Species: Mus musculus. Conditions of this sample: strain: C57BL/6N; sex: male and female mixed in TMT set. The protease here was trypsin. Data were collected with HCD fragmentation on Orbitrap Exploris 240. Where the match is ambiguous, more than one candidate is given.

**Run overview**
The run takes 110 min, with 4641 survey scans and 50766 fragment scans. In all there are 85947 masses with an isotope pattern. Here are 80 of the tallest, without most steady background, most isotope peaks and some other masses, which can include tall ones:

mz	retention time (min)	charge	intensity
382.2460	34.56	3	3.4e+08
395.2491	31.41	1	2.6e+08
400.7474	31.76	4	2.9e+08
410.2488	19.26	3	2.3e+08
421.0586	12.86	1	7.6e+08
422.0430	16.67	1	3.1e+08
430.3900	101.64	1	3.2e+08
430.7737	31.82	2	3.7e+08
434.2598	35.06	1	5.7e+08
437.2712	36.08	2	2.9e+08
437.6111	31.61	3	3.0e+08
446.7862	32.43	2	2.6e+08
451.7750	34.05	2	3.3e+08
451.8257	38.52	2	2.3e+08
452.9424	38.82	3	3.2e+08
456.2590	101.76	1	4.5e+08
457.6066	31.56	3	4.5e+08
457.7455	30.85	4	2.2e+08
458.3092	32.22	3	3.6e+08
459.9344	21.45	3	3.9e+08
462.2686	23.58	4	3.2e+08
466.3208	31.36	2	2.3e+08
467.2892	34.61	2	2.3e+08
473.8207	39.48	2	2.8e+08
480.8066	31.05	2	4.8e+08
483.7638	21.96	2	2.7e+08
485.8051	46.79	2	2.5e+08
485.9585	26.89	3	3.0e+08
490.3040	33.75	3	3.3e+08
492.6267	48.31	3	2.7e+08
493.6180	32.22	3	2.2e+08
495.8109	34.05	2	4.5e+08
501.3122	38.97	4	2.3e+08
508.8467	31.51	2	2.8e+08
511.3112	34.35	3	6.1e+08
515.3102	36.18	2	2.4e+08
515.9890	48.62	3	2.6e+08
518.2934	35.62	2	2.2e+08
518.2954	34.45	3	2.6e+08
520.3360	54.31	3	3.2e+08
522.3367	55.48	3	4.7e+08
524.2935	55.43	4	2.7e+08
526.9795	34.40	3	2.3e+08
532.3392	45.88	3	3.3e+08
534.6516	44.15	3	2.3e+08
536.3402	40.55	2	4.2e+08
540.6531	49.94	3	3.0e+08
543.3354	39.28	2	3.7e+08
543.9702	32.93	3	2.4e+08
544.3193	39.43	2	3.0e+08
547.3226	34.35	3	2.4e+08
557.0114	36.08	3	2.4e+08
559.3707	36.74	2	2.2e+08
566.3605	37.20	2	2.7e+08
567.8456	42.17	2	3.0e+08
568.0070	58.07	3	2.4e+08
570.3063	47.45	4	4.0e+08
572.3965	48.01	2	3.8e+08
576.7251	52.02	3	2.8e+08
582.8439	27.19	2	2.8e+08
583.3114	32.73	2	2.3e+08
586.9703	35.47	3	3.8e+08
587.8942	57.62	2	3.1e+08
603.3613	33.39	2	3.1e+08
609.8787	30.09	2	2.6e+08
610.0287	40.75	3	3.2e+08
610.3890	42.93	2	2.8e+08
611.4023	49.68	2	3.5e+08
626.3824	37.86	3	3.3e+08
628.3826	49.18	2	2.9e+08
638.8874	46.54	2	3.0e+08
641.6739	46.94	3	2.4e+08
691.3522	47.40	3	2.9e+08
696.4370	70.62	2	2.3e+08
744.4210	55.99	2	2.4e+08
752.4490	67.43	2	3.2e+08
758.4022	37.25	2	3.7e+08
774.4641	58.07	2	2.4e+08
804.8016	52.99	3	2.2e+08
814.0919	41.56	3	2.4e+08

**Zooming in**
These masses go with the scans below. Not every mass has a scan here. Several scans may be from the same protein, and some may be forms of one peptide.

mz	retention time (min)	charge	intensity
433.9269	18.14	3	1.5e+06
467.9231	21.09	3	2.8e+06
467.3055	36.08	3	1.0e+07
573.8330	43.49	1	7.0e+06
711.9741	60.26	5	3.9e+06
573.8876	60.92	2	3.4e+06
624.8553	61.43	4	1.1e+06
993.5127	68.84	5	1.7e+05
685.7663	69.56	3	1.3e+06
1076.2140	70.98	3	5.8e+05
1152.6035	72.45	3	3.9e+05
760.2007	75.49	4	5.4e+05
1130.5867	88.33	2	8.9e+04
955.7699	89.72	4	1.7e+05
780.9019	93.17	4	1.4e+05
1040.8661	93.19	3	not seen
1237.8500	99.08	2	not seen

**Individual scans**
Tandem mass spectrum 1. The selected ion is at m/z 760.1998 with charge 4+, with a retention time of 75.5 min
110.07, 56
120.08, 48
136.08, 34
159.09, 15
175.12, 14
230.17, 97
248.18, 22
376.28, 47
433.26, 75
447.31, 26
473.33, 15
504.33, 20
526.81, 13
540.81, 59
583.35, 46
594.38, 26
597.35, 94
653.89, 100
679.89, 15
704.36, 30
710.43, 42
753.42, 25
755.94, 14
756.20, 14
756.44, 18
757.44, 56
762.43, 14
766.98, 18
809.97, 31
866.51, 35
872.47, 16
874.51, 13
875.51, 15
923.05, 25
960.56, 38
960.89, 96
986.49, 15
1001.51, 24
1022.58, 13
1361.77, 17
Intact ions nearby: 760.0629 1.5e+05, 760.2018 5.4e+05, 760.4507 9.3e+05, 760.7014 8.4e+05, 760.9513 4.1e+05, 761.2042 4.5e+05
Assignments: 376.28 = y1 +K(+229.16), 447.31 = y2 +A, 594.38 = y3 +F, 757.44 = y4 +Y, 872.47 = y5 +D, 1001.51 = y6 +E, 679.89 = y7++ +K(+229.16), 753.42 = y8++ +F, 809.97 = y9++ +L, 866.51 = y10++ +I, 923.05 = y11++ +L, 433.26 = b3++ +(+229.16)-YK(+229.16)D, 540.81 = b5++ +TN, 597.35 = b6++ +L, 653.89 = b7++ +L, 710.43 = b8++ +I, 766.98 = b9++ +L, 755.94 = precursor-NH3++++, 120.08 = immonium F, 136.08 = immonium Y, 230.17 = intact tag, 756.20 = precursor-NH3++++ isotope, 756.44 = precursor-NH3++++ 2nd isotope
Peptide call: (+229.16)-YK(+229.16)DTNLLILFK(+229.16)EDYFAK(+229.16) - 0.99
Protein: Lupus La protein homolog (Ssb, P32067)

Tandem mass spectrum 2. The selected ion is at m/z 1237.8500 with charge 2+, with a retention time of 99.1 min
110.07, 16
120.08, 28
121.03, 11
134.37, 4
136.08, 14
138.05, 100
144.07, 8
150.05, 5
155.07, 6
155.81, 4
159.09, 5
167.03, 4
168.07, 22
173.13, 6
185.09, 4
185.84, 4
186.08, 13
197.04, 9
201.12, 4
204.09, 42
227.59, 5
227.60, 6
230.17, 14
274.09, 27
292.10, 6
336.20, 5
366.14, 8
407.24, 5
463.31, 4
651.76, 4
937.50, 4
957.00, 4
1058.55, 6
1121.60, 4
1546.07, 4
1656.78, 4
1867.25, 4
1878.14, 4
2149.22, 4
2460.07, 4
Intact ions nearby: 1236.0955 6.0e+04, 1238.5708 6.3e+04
Assignments: no assignments
Peptide call: no peptide assigned

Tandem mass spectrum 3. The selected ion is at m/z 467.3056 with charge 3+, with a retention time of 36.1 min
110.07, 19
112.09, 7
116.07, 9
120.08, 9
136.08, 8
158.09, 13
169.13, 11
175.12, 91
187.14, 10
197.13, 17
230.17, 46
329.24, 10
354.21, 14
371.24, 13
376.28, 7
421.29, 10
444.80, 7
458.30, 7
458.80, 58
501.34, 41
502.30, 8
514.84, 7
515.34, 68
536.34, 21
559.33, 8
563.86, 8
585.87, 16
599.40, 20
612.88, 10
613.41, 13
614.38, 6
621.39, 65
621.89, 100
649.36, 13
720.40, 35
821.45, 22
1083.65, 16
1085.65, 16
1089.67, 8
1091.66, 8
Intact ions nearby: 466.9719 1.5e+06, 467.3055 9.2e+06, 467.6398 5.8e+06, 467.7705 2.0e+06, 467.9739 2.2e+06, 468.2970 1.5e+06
Assignments: 175.12 = y1 +R, 371.24 = y3 +PV, 421.29 = y5++ +K(+229.16)I, 536.34 = y7++ +TE, 329.24 = b1 +(+229.16)-V, 559.33 = b3 +TE, 458.80 = b4++ +K(+229.16), 515.34 = b5++ +I, 563.86 = b6++ +P, 158.09 = y1-NH3, 354.21 = y3-NH3, 112.09 = immonium R-NH3, 230.17 = intact tag
Peptide call: (+229.16)-VTEK(+229.16)IPVR - 0.99
Protein: Heterogeneous nuclear ribonucleoprotein U (Hnrnpu, Q8VEK3)

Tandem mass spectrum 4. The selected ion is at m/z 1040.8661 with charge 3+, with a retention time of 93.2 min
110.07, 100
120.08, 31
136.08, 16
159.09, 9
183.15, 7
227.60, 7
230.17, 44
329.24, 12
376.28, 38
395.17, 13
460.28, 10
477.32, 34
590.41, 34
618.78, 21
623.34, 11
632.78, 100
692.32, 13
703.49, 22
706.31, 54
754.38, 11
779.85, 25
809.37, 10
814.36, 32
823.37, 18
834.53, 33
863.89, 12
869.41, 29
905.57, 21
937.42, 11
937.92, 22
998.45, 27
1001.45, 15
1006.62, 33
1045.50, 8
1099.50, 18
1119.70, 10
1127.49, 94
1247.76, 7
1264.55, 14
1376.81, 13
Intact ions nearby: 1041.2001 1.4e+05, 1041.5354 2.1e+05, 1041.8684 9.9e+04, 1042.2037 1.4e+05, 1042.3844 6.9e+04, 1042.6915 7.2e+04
Assignments: 376.28 = y1 +K(+229.16), 477.32 = y2 +T, 590.41 = y3 +L, 703.49 = y4 +L, 834.53 = y5 +M, 905.57 = y6 +A, 1006.62 = y7 +T, 1119.70 = y8 +I, 1247.76 = y9 +Q, 1376.81 = y10 +E, 329.24 = b1 +(+229.16)-V, 460.28 = b2 +M, 623.34 = b3 +Y, 754.38 = b4 +M, 869.41 = b5 +D, 998.45 = b6 +E, 1127.49 = b7 +E, 1264.55 = b8 +H, 632.78 = b8++, 706.31 = b9++ +F, 779.85 = b10++ +F, 823.37 = b11++ +S, 937.42 = b13++ +VE, 1001.45 = b14++ +Q, 814.36 = b11-H2O++, 863.89 = b12-H2O++, 1099.50 = b16-H2O++, 110.07 = immonium H, 120.08 = immonium F, 136.08 = immonium Y, 230.17 = intact tag, 937.92 = b13++ isotope
Peptide call: (+229.16)-VMYMDEEHFFSVEQITAMLLTK(+229.16) - 0.99
Protein: Heat shock protein 105 kDa (Hsph1, Q61699)

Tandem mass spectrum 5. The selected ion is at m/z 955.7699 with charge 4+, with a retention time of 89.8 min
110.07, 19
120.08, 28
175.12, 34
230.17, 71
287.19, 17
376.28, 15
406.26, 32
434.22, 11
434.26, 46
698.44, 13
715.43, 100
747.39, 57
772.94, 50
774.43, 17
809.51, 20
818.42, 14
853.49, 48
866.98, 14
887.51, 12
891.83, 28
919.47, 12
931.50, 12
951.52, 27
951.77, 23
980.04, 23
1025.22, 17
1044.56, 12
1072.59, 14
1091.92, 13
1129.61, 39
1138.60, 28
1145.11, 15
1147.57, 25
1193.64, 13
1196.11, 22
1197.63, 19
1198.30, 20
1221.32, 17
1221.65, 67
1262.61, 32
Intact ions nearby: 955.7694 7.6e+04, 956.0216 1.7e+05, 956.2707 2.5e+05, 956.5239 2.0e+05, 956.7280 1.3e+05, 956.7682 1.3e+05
Assignments: 175.12 = y1 +R, 434.22 = y3 +QM, 774.43 = y6 +LNI, 887.51 = y7 +I, 1072.59 = y9 +GQ, 715.43 = y10++ +K(+229.16), 772.94 = y11++ +D, 980.04 = y14++ +WLD, 1044.56 = y15++ +E, 853.49 = y17+++ +IK(+229.16), 891.83 = y18+++ +D, 1025.22 = y22+++, 287.19 = b1 +(+229.16)-G, 434.26 = b2 +F, 747.39 = b5 +PTD, 818.42 = b6 +A, 919.47 = b7 +T, 1147.57 = b9 +LD, 1262.61 = b10 +D, 866.98 = b12++ +IK(+229.16), 931.50 = b13++ +E, 1138.60 = b16++ +WLD, 1196.11 = b17++ +D, 1091.92 = b23+++, 1129.61 = b24+++ +I, 406.26 = a2, 951.52 = precursor-NH3++++, 120.08 = immonium F, 230.17 = intact tag, 951.77 = precursor-NH3++++ isotope
Peptide call: (+229.16)-GFPTDATLDDIK(+229.16)EWLDDK(+229.16)GQILNIQMR - 0.99
Protein: Lupus La protein homolog (Ssb, P32067)

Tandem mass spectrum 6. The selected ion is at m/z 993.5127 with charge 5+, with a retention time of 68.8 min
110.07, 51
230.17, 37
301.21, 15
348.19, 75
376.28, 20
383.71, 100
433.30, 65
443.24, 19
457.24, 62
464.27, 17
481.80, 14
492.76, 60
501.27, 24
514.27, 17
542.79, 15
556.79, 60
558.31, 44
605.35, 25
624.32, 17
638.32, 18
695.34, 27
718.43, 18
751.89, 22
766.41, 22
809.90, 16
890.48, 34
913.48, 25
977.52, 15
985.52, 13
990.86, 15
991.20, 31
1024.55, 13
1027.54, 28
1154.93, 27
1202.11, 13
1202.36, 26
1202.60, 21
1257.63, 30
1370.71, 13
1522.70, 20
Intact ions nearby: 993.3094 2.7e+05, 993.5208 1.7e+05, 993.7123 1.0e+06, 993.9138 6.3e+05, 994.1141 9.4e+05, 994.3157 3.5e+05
Assignments: 376.28 = y1 +K(+229.16), 433.30 = y2 +G, 605.35 = y4 +GN(+0.98), 718.43 = y5 +L, 890.48 = y7 +GD, 1027.54 = y8 +H, 514.27 = y8++, 1257.63 = y10 +TE, 1370.71 = y11 +I, 990.86 = y23+++, 1024.55 = y24+++ +T, 558.31 = b4, 348.19 = b5++ +H, 766.41 = b6 +A, 383.71 = b6++, 913.48 = b7 +F, 457.24 = b7++, 492.76 = b8++ +A, 556.79 = b9++ +Q, 638.32 = b10++ +Y, 695.34 = b11++ +N, 751.89 = b12++ +L, 110.07 = immonium H, 230.17 = intact tag, 991.20 = y23+++ isotope
Peptide call: (+229.16)-EGAAHAFAQYNLDQFTPVK(+229.16)IEGYEDQVLITEHGDLGN(+0.98)GK(+229.16) - 0.98
Protein: F-actin-capping protein subunit alpha-2 (Capza2, P47754)

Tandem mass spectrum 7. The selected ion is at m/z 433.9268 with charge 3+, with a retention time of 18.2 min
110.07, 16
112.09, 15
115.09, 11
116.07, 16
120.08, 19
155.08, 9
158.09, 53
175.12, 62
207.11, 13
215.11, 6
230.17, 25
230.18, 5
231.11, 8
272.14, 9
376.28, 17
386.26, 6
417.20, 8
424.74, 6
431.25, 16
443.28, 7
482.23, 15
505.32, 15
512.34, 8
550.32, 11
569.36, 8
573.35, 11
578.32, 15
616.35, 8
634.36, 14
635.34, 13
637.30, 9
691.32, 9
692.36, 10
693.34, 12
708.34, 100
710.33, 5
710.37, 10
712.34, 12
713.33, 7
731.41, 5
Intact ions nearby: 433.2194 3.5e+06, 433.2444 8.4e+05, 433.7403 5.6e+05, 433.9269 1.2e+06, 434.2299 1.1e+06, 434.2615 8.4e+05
Assignments: 376.28 = y1 +K(+229.16), 505.32 = y2 +E, 634.36 = y3 +E, 731.41 = y4 +P, 573.35 = y6++ +K(+229.16)G, 155.08 = b2 +GP, 512.34 = b3 +K(+229.16), 569.36 = b4 +G, 616.35 = y3-H2O, 230.17 = intact tag
Peptide call: GPK(+229.16)GPEEK(+229.16) - 0.99
Protein: Heterogeneous nuclear ribonucleoprotein U (Hnrnpu, Q8VEK3)

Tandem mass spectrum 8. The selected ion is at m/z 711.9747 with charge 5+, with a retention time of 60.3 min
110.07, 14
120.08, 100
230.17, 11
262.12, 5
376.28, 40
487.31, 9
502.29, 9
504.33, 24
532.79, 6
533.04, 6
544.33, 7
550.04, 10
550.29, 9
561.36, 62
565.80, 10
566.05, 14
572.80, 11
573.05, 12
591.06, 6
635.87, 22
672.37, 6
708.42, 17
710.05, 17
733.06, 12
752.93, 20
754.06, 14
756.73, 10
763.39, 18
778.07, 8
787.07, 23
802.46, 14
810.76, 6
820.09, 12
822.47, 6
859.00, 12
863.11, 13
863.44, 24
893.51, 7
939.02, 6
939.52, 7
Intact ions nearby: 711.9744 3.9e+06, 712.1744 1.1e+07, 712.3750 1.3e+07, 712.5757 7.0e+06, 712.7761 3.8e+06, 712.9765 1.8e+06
Assignments: 376.28 = y1 +K(+229.16), 504.33 = y2 +Q, 561.36 = y3 +G, 708.42 = y4 +F, 822.47 = y5 +N, 635.87 = b9++, 752.93 = b11++ +PH, 502.29 = b11+++, 802.46 = b12++ +V, 859.00 = b13++ +L, 939.02 = b14++ +C(+57.02), 710.05 = b16+++ +HN, 763.39 = b17+++ +C(+57.02), 787.07 = b18+++ +A, 820.09 = b19+++ +V, 863.11 = b20+++ +E, 487.31 = y2-NH3, 544.33 = y3-NH3, 262.12 = int. FN, 110.07 = immonium H, 120.08 = immonium F, 230.17 = intact tag, 863.44 = b20+++ isotope, 939.52 = b14++ isotope
Peptide call: (+229.16)-EVLADRPLFPHVLC(+57.02)HNC(+57.02)AVEFNFGQK(+229.16) - 0.99
Protein: Heterogeneous nuclear ribonucleoprotein U (Hnrnpu, Q8VEK3)

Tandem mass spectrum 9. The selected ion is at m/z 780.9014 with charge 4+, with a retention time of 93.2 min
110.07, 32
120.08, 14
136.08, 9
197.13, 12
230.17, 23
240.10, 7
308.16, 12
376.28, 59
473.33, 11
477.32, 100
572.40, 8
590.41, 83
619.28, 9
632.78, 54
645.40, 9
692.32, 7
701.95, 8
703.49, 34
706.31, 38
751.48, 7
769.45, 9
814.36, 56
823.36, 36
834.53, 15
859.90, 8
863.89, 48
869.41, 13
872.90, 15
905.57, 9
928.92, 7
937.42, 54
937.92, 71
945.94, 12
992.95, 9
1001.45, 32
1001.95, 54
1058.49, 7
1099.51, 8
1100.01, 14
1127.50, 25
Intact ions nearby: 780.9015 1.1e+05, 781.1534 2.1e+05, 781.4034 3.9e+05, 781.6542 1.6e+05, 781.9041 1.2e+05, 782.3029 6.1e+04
The same neutral mass as scan 4, at another charge and at about the same time. Shared peaks include scan 4's b13++, b14++, y1, y2, y3, y4, y5 and y6.
Assignments: 376.28 = y1 +K(+229.16), 477.32 = y2 +T, 590.41 = y3 +L, 703.49 = y4 +L, 834.53 = y5 +M, 905.57 = y6 +A, 869.41 = b5, 1127.50 = b7 +EE, 632.78 = b8++ +H, 706.31 = b9++ +F, 823.36 = b11++ +FS, 872.90 = b12++ +V, 937.42 = b13++ +E, 1001.45 = b14++ +Q, 572.40 = y3-H2O, 814.36 = b11-H2O++, 863.89 = b12-H2O++, 1099.51 = b16-H2O++, 110.07 = immonium H, 120.08 = immonium F, 136.08 = immonium Y, 230.17 = intact tag, 937.92 = b13++ isotope, 1001.95 = b14++ isotope, 1100.01 = b16-H2O++ isotope
Peptide call: (+229.16)-VMYMDEEHFFSVEQITAMLLTK(+229.16) - 0.99
Protein: Heat shock protein 105 kDa (Hsph1, Q61699)

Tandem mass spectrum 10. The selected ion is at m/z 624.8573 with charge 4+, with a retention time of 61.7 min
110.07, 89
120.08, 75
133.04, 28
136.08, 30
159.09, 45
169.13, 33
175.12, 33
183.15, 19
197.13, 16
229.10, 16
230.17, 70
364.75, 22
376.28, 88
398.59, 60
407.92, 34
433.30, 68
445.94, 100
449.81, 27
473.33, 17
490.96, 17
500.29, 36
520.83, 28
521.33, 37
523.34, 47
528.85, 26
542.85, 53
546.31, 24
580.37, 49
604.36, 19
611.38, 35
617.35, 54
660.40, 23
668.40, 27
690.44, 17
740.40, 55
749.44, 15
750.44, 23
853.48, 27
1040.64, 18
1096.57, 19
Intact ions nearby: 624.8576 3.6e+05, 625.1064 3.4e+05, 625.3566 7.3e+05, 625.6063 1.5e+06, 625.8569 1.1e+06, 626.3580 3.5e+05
Assignments: 376.28 = y1 +K(+229.16), 523.34 = y2 +F, 660.40 = y3 +H, 1040.64 = y7, 520.83 = y7++, 546.31 = b4, 617.35 = b5 +A, 110.07 = immonium H, 120.08 = immonium F, 133.04 = immonium C(cam), 230.17 = intact tag
Peptide call: (+229.16)-ASSAALSC(+57.02)SPVPVPAIVHFK(+229.16) - 0.90
Protein: Tensin-2 (Tns2, Q8CGB6)

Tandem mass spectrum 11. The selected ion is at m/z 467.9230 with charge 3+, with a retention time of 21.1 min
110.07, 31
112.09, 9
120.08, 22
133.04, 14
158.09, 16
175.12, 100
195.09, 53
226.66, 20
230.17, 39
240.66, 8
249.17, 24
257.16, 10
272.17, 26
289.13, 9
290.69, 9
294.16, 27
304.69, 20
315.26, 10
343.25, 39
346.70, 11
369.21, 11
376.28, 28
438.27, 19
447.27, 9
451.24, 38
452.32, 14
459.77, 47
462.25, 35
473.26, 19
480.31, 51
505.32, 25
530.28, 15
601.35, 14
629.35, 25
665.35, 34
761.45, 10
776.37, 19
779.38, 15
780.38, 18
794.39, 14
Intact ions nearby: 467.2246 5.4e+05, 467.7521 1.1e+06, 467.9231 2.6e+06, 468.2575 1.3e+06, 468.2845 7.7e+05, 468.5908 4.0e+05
Assignments: 376.28 = y1 +K(+229.16), 505.32 = y2 +E, 665.35 = y3 +C(+57.02), 794.39 = y4 +E, 343.25 = b1 +(+229.16)-L, 480.31 = b2 +H, 240.66 = b2++, 304.69 = b3++ +Q, 369.21 = b4++ +E, 315.26 = a1, 452.32 = a2, 462.25 = precursor-NH3+++, 110.07 = immonium H, 133.04 = immonium C(cam), 230.17 = intact tag
Peptide call: (+229.16)-LHQEC(+57.02)EK(+229.16) - 0.99
Protein: Heat shock protein 105 kDa (Hsph1, Q61699)

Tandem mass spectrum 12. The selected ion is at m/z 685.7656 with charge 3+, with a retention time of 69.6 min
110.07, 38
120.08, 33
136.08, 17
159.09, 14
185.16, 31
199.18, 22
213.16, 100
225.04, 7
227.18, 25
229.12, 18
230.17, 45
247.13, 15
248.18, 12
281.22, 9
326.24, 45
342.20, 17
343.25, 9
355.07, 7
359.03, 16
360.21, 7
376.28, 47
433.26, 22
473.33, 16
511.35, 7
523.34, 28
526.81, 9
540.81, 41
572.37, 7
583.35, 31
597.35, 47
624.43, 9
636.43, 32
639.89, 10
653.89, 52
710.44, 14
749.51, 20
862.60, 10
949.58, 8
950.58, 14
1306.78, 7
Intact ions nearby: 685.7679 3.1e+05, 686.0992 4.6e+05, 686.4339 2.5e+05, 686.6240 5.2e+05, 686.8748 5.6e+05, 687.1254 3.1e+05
Relative to scan 1, the neutral mass is about 982.50 Da lighter. Recurring here: that scan's b3++, b5++, b6++, b7++, b8++ and y1.
Assignments: 376.28 = y1 +K(+229.16), 523.34 = y2 +F, 636.43 = y3 +L, 749.51 = y4 +I, 862.60 = y5 +L, 433.26 = b3++ +(+229.16)-YK(+229.16)D, 540.81 = b5++ +TN, 597.35 = b6++ +L, 1306.78 = b7 +L, 653.89 = b7++, 710.44 = b8++ +I, 199.18 = int. LL-CO, 227.18 = int. LL, 120.08 = immonium F, 136.08 = immonium Y, 230.17 = intact tag
Peptide call: (+229.16)-YK(+229.16)DTNLLILFK(+229.16) - 0.99
Protein: Lupus La protein homolog (Ssb, P32067)

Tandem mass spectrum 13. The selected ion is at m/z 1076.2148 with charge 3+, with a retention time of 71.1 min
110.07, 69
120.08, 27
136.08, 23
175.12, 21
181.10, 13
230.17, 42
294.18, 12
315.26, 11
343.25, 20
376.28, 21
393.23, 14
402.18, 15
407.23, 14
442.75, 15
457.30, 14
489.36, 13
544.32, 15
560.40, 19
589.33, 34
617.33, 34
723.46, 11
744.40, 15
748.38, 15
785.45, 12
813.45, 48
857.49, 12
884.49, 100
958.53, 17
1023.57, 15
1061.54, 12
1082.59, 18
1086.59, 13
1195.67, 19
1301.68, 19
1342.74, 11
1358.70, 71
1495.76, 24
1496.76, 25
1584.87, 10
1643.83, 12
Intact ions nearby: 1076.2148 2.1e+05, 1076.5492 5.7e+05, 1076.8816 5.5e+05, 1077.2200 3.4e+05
Assignments: 376.28 = y1 +K(+229.16), 489.36 = y2 +L, 560.40 = y3 +A, 723.46 = y4 +Y, 1023.57 = y7 +GDQ, 402.18 = b3 +THY, 1061.54 = b9, 110.07 = immonium H, 136.08 = immonium Y, 230.17 = intact tag
Peptide call: THYIVGYNLPSYEYLYNLGDQYALK(+229.16) - 0.90
Protein: Dolichyl-diphosphooligosaccharide--protein glycosyltransferase subunit 1 (Rpn1, Q91YQ5)

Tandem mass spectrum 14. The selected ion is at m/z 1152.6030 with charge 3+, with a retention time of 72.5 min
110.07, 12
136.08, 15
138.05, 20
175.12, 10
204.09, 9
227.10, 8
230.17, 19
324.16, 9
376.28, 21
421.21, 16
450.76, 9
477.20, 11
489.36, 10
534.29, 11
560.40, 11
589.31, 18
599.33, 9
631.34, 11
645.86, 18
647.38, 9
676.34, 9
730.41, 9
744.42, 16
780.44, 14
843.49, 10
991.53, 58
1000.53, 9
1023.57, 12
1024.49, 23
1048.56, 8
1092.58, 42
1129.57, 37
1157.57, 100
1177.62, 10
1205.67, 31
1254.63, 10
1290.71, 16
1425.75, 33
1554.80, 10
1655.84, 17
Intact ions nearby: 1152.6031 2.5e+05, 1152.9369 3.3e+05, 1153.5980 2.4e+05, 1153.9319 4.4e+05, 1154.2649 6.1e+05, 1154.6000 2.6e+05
Compared with scan 13, the neutral mass is about 229.16 Da heavier. The peaks in common include scan 13's y1, y2, y3 and y7. Shifted by that mass: that scan's b3 to 631.34, b9 to 1290.71.
Assignments: 376.28 = y1 +K(+229.16), 489.36 = y2 +L, 560.40 = y3 +A, 1023.57 = y7, 631.34 = b3 +(+229.16)-THY, 744.42 = b4 +I, 843.49 = b5 +V, 450.76 = b6++ +G, 1177.62 = b8 +YN, 589.31 = b8++, 1290.71 = b9 +L, 645.86 = b9++, 477.20 = int. PSYE, 110.07 = immonium H, 136.08 = immonium Y, 230.17 = intact tag
Peptide call: (+229.16)-THYIVGYNLPSYEYLYNLGDQYALK(+229.16) - 0.90
Protein: Dolichyl-diphosphooligosaccharide--protein glycosyltransferase subunit 1 (Rpn1, Q91YQ5)

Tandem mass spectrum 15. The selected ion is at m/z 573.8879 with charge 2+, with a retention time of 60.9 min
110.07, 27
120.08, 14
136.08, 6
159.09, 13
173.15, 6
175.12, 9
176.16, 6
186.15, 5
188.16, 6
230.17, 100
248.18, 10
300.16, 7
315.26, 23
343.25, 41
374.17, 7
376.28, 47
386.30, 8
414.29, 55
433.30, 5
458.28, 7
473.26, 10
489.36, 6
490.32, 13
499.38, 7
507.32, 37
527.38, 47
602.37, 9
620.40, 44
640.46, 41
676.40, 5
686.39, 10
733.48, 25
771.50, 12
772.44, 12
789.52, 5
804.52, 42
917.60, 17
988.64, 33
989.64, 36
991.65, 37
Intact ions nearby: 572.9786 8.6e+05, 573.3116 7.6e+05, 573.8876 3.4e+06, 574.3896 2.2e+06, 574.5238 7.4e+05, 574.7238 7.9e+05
Assignments: no assignments
Peptide call: unidentified

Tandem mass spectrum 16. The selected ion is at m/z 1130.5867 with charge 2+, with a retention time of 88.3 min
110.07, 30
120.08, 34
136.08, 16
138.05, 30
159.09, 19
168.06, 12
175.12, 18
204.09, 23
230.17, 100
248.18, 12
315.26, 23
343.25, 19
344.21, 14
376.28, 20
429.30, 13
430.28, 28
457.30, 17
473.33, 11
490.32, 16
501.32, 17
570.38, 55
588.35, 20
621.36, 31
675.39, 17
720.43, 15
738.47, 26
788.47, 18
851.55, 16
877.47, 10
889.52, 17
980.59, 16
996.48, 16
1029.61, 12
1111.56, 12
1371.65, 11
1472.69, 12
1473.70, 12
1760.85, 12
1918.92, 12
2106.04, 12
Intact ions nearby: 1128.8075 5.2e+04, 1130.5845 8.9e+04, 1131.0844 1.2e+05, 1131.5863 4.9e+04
Assignments: 175.12 = y1 +R, 877.47 = y8, 1111.56 = y10 +SF, 1371.65 = y12 +ME, 1472.69 = y13 +T, 343.25 = b1 +(+229.16)-L, 430.28 = b2 +S, 501.32 = b3 +A, 588.35 = b4 +S, 675.39 = b5 +S, 788.47 = b6 +L, 889.52 = b7 +T, 315.26 = a1, 473.33 = a3, 120.08 = immonium F, 159.09 = immonium W, 230.17 = intact tag, 1473.70 = y13 isotope
Peptide call: (+229.16)-LSASSLTMESFAFLWAGGR - 0.99
Protein: Heterogeneous nuclear ribonucleoprotein U (Hnrnpu, Q8VEK3)

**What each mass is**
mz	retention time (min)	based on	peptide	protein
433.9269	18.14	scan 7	GPK(+229.16)GPEEK(+229.16)	Hnrnpu
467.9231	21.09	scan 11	(+229.16)-LHQEC(+57.02)EK(+229.16)	Hsph1
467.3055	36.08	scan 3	(+229.16)-VTEK(+229.16)IPVR	Hnrnpu
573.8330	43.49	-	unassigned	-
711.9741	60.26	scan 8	(+229.16)-EVLADRPLFPHVLC(+57.02)HNC(+57.02)AVEFNFGQK(+229.16)	Hnrnpu
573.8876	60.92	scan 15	unassigned	-
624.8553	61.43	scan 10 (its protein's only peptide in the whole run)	(+229.16)-ASSAALSC(+57.02)SPVPVPAIVHFK(+229.16)	Tns2 (rests on one peptide)
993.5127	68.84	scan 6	(+229.16)-EGAAHAFAQYNLDQFTPVK(+229.16)IEGYEDQVLITEHGDLGN(+0.98)GK(+229.16)	Capza2
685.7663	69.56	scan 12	(+229.16)-YK(+229.16)DTNLLILFK(+229.16)	Ssb
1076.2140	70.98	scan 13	THYIVGYNLPSYEYLYNLGDQYALK(+229.16)	Rpn1
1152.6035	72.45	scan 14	(+229.16)-THYIVGYNLPSYEYLYNLGDQYALK(+229.16)	Rpn1
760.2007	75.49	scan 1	(+229.16)-YK(+229.16)DTNLLILFK(+229.16)EDYFAK(+229.16)	Ssb
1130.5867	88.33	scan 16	(+229.16)-LSASSLTMESFAFLWAGGR	Hnrnpu
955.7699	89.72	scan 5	(+229.16)-GFPTDATLDDIK(+229.16)EWLDDK(+229.16)GQILNIQMR	Ssb
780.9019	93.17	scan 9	(+229.16)-VMYMDEEHFFSVEQITAMLLTK(+229.16)	Hsph1
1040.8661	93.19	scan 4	(+229.16)-VMYMDEEHFFSVEQITAMLLTK(+229.16)	Hsph1
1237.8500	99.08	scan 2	unassigned	-

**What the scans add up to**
- Scans 1, 5 and 12: 3 peptides of Lupus La protein homolog (Ssb, P32067). These scans cover residues 117-143 and 175-191 of its 415 residues.
- Scans 3, 7, 8 and 16: 4 peptides of Heterogeneous nuclear ribonucleoprotein U (Hnrnpu, Q8VEK3). These scans cover residues 282-300, 316-323, 413-438 and 463-470 of its 800 residues.
- Scans 4, 9 and 11: 2 peptides of Heat shock protein 105 kDa (Hsph1, Q61699). These scans cover residues 103-124 and 266-272 of its 858 residues.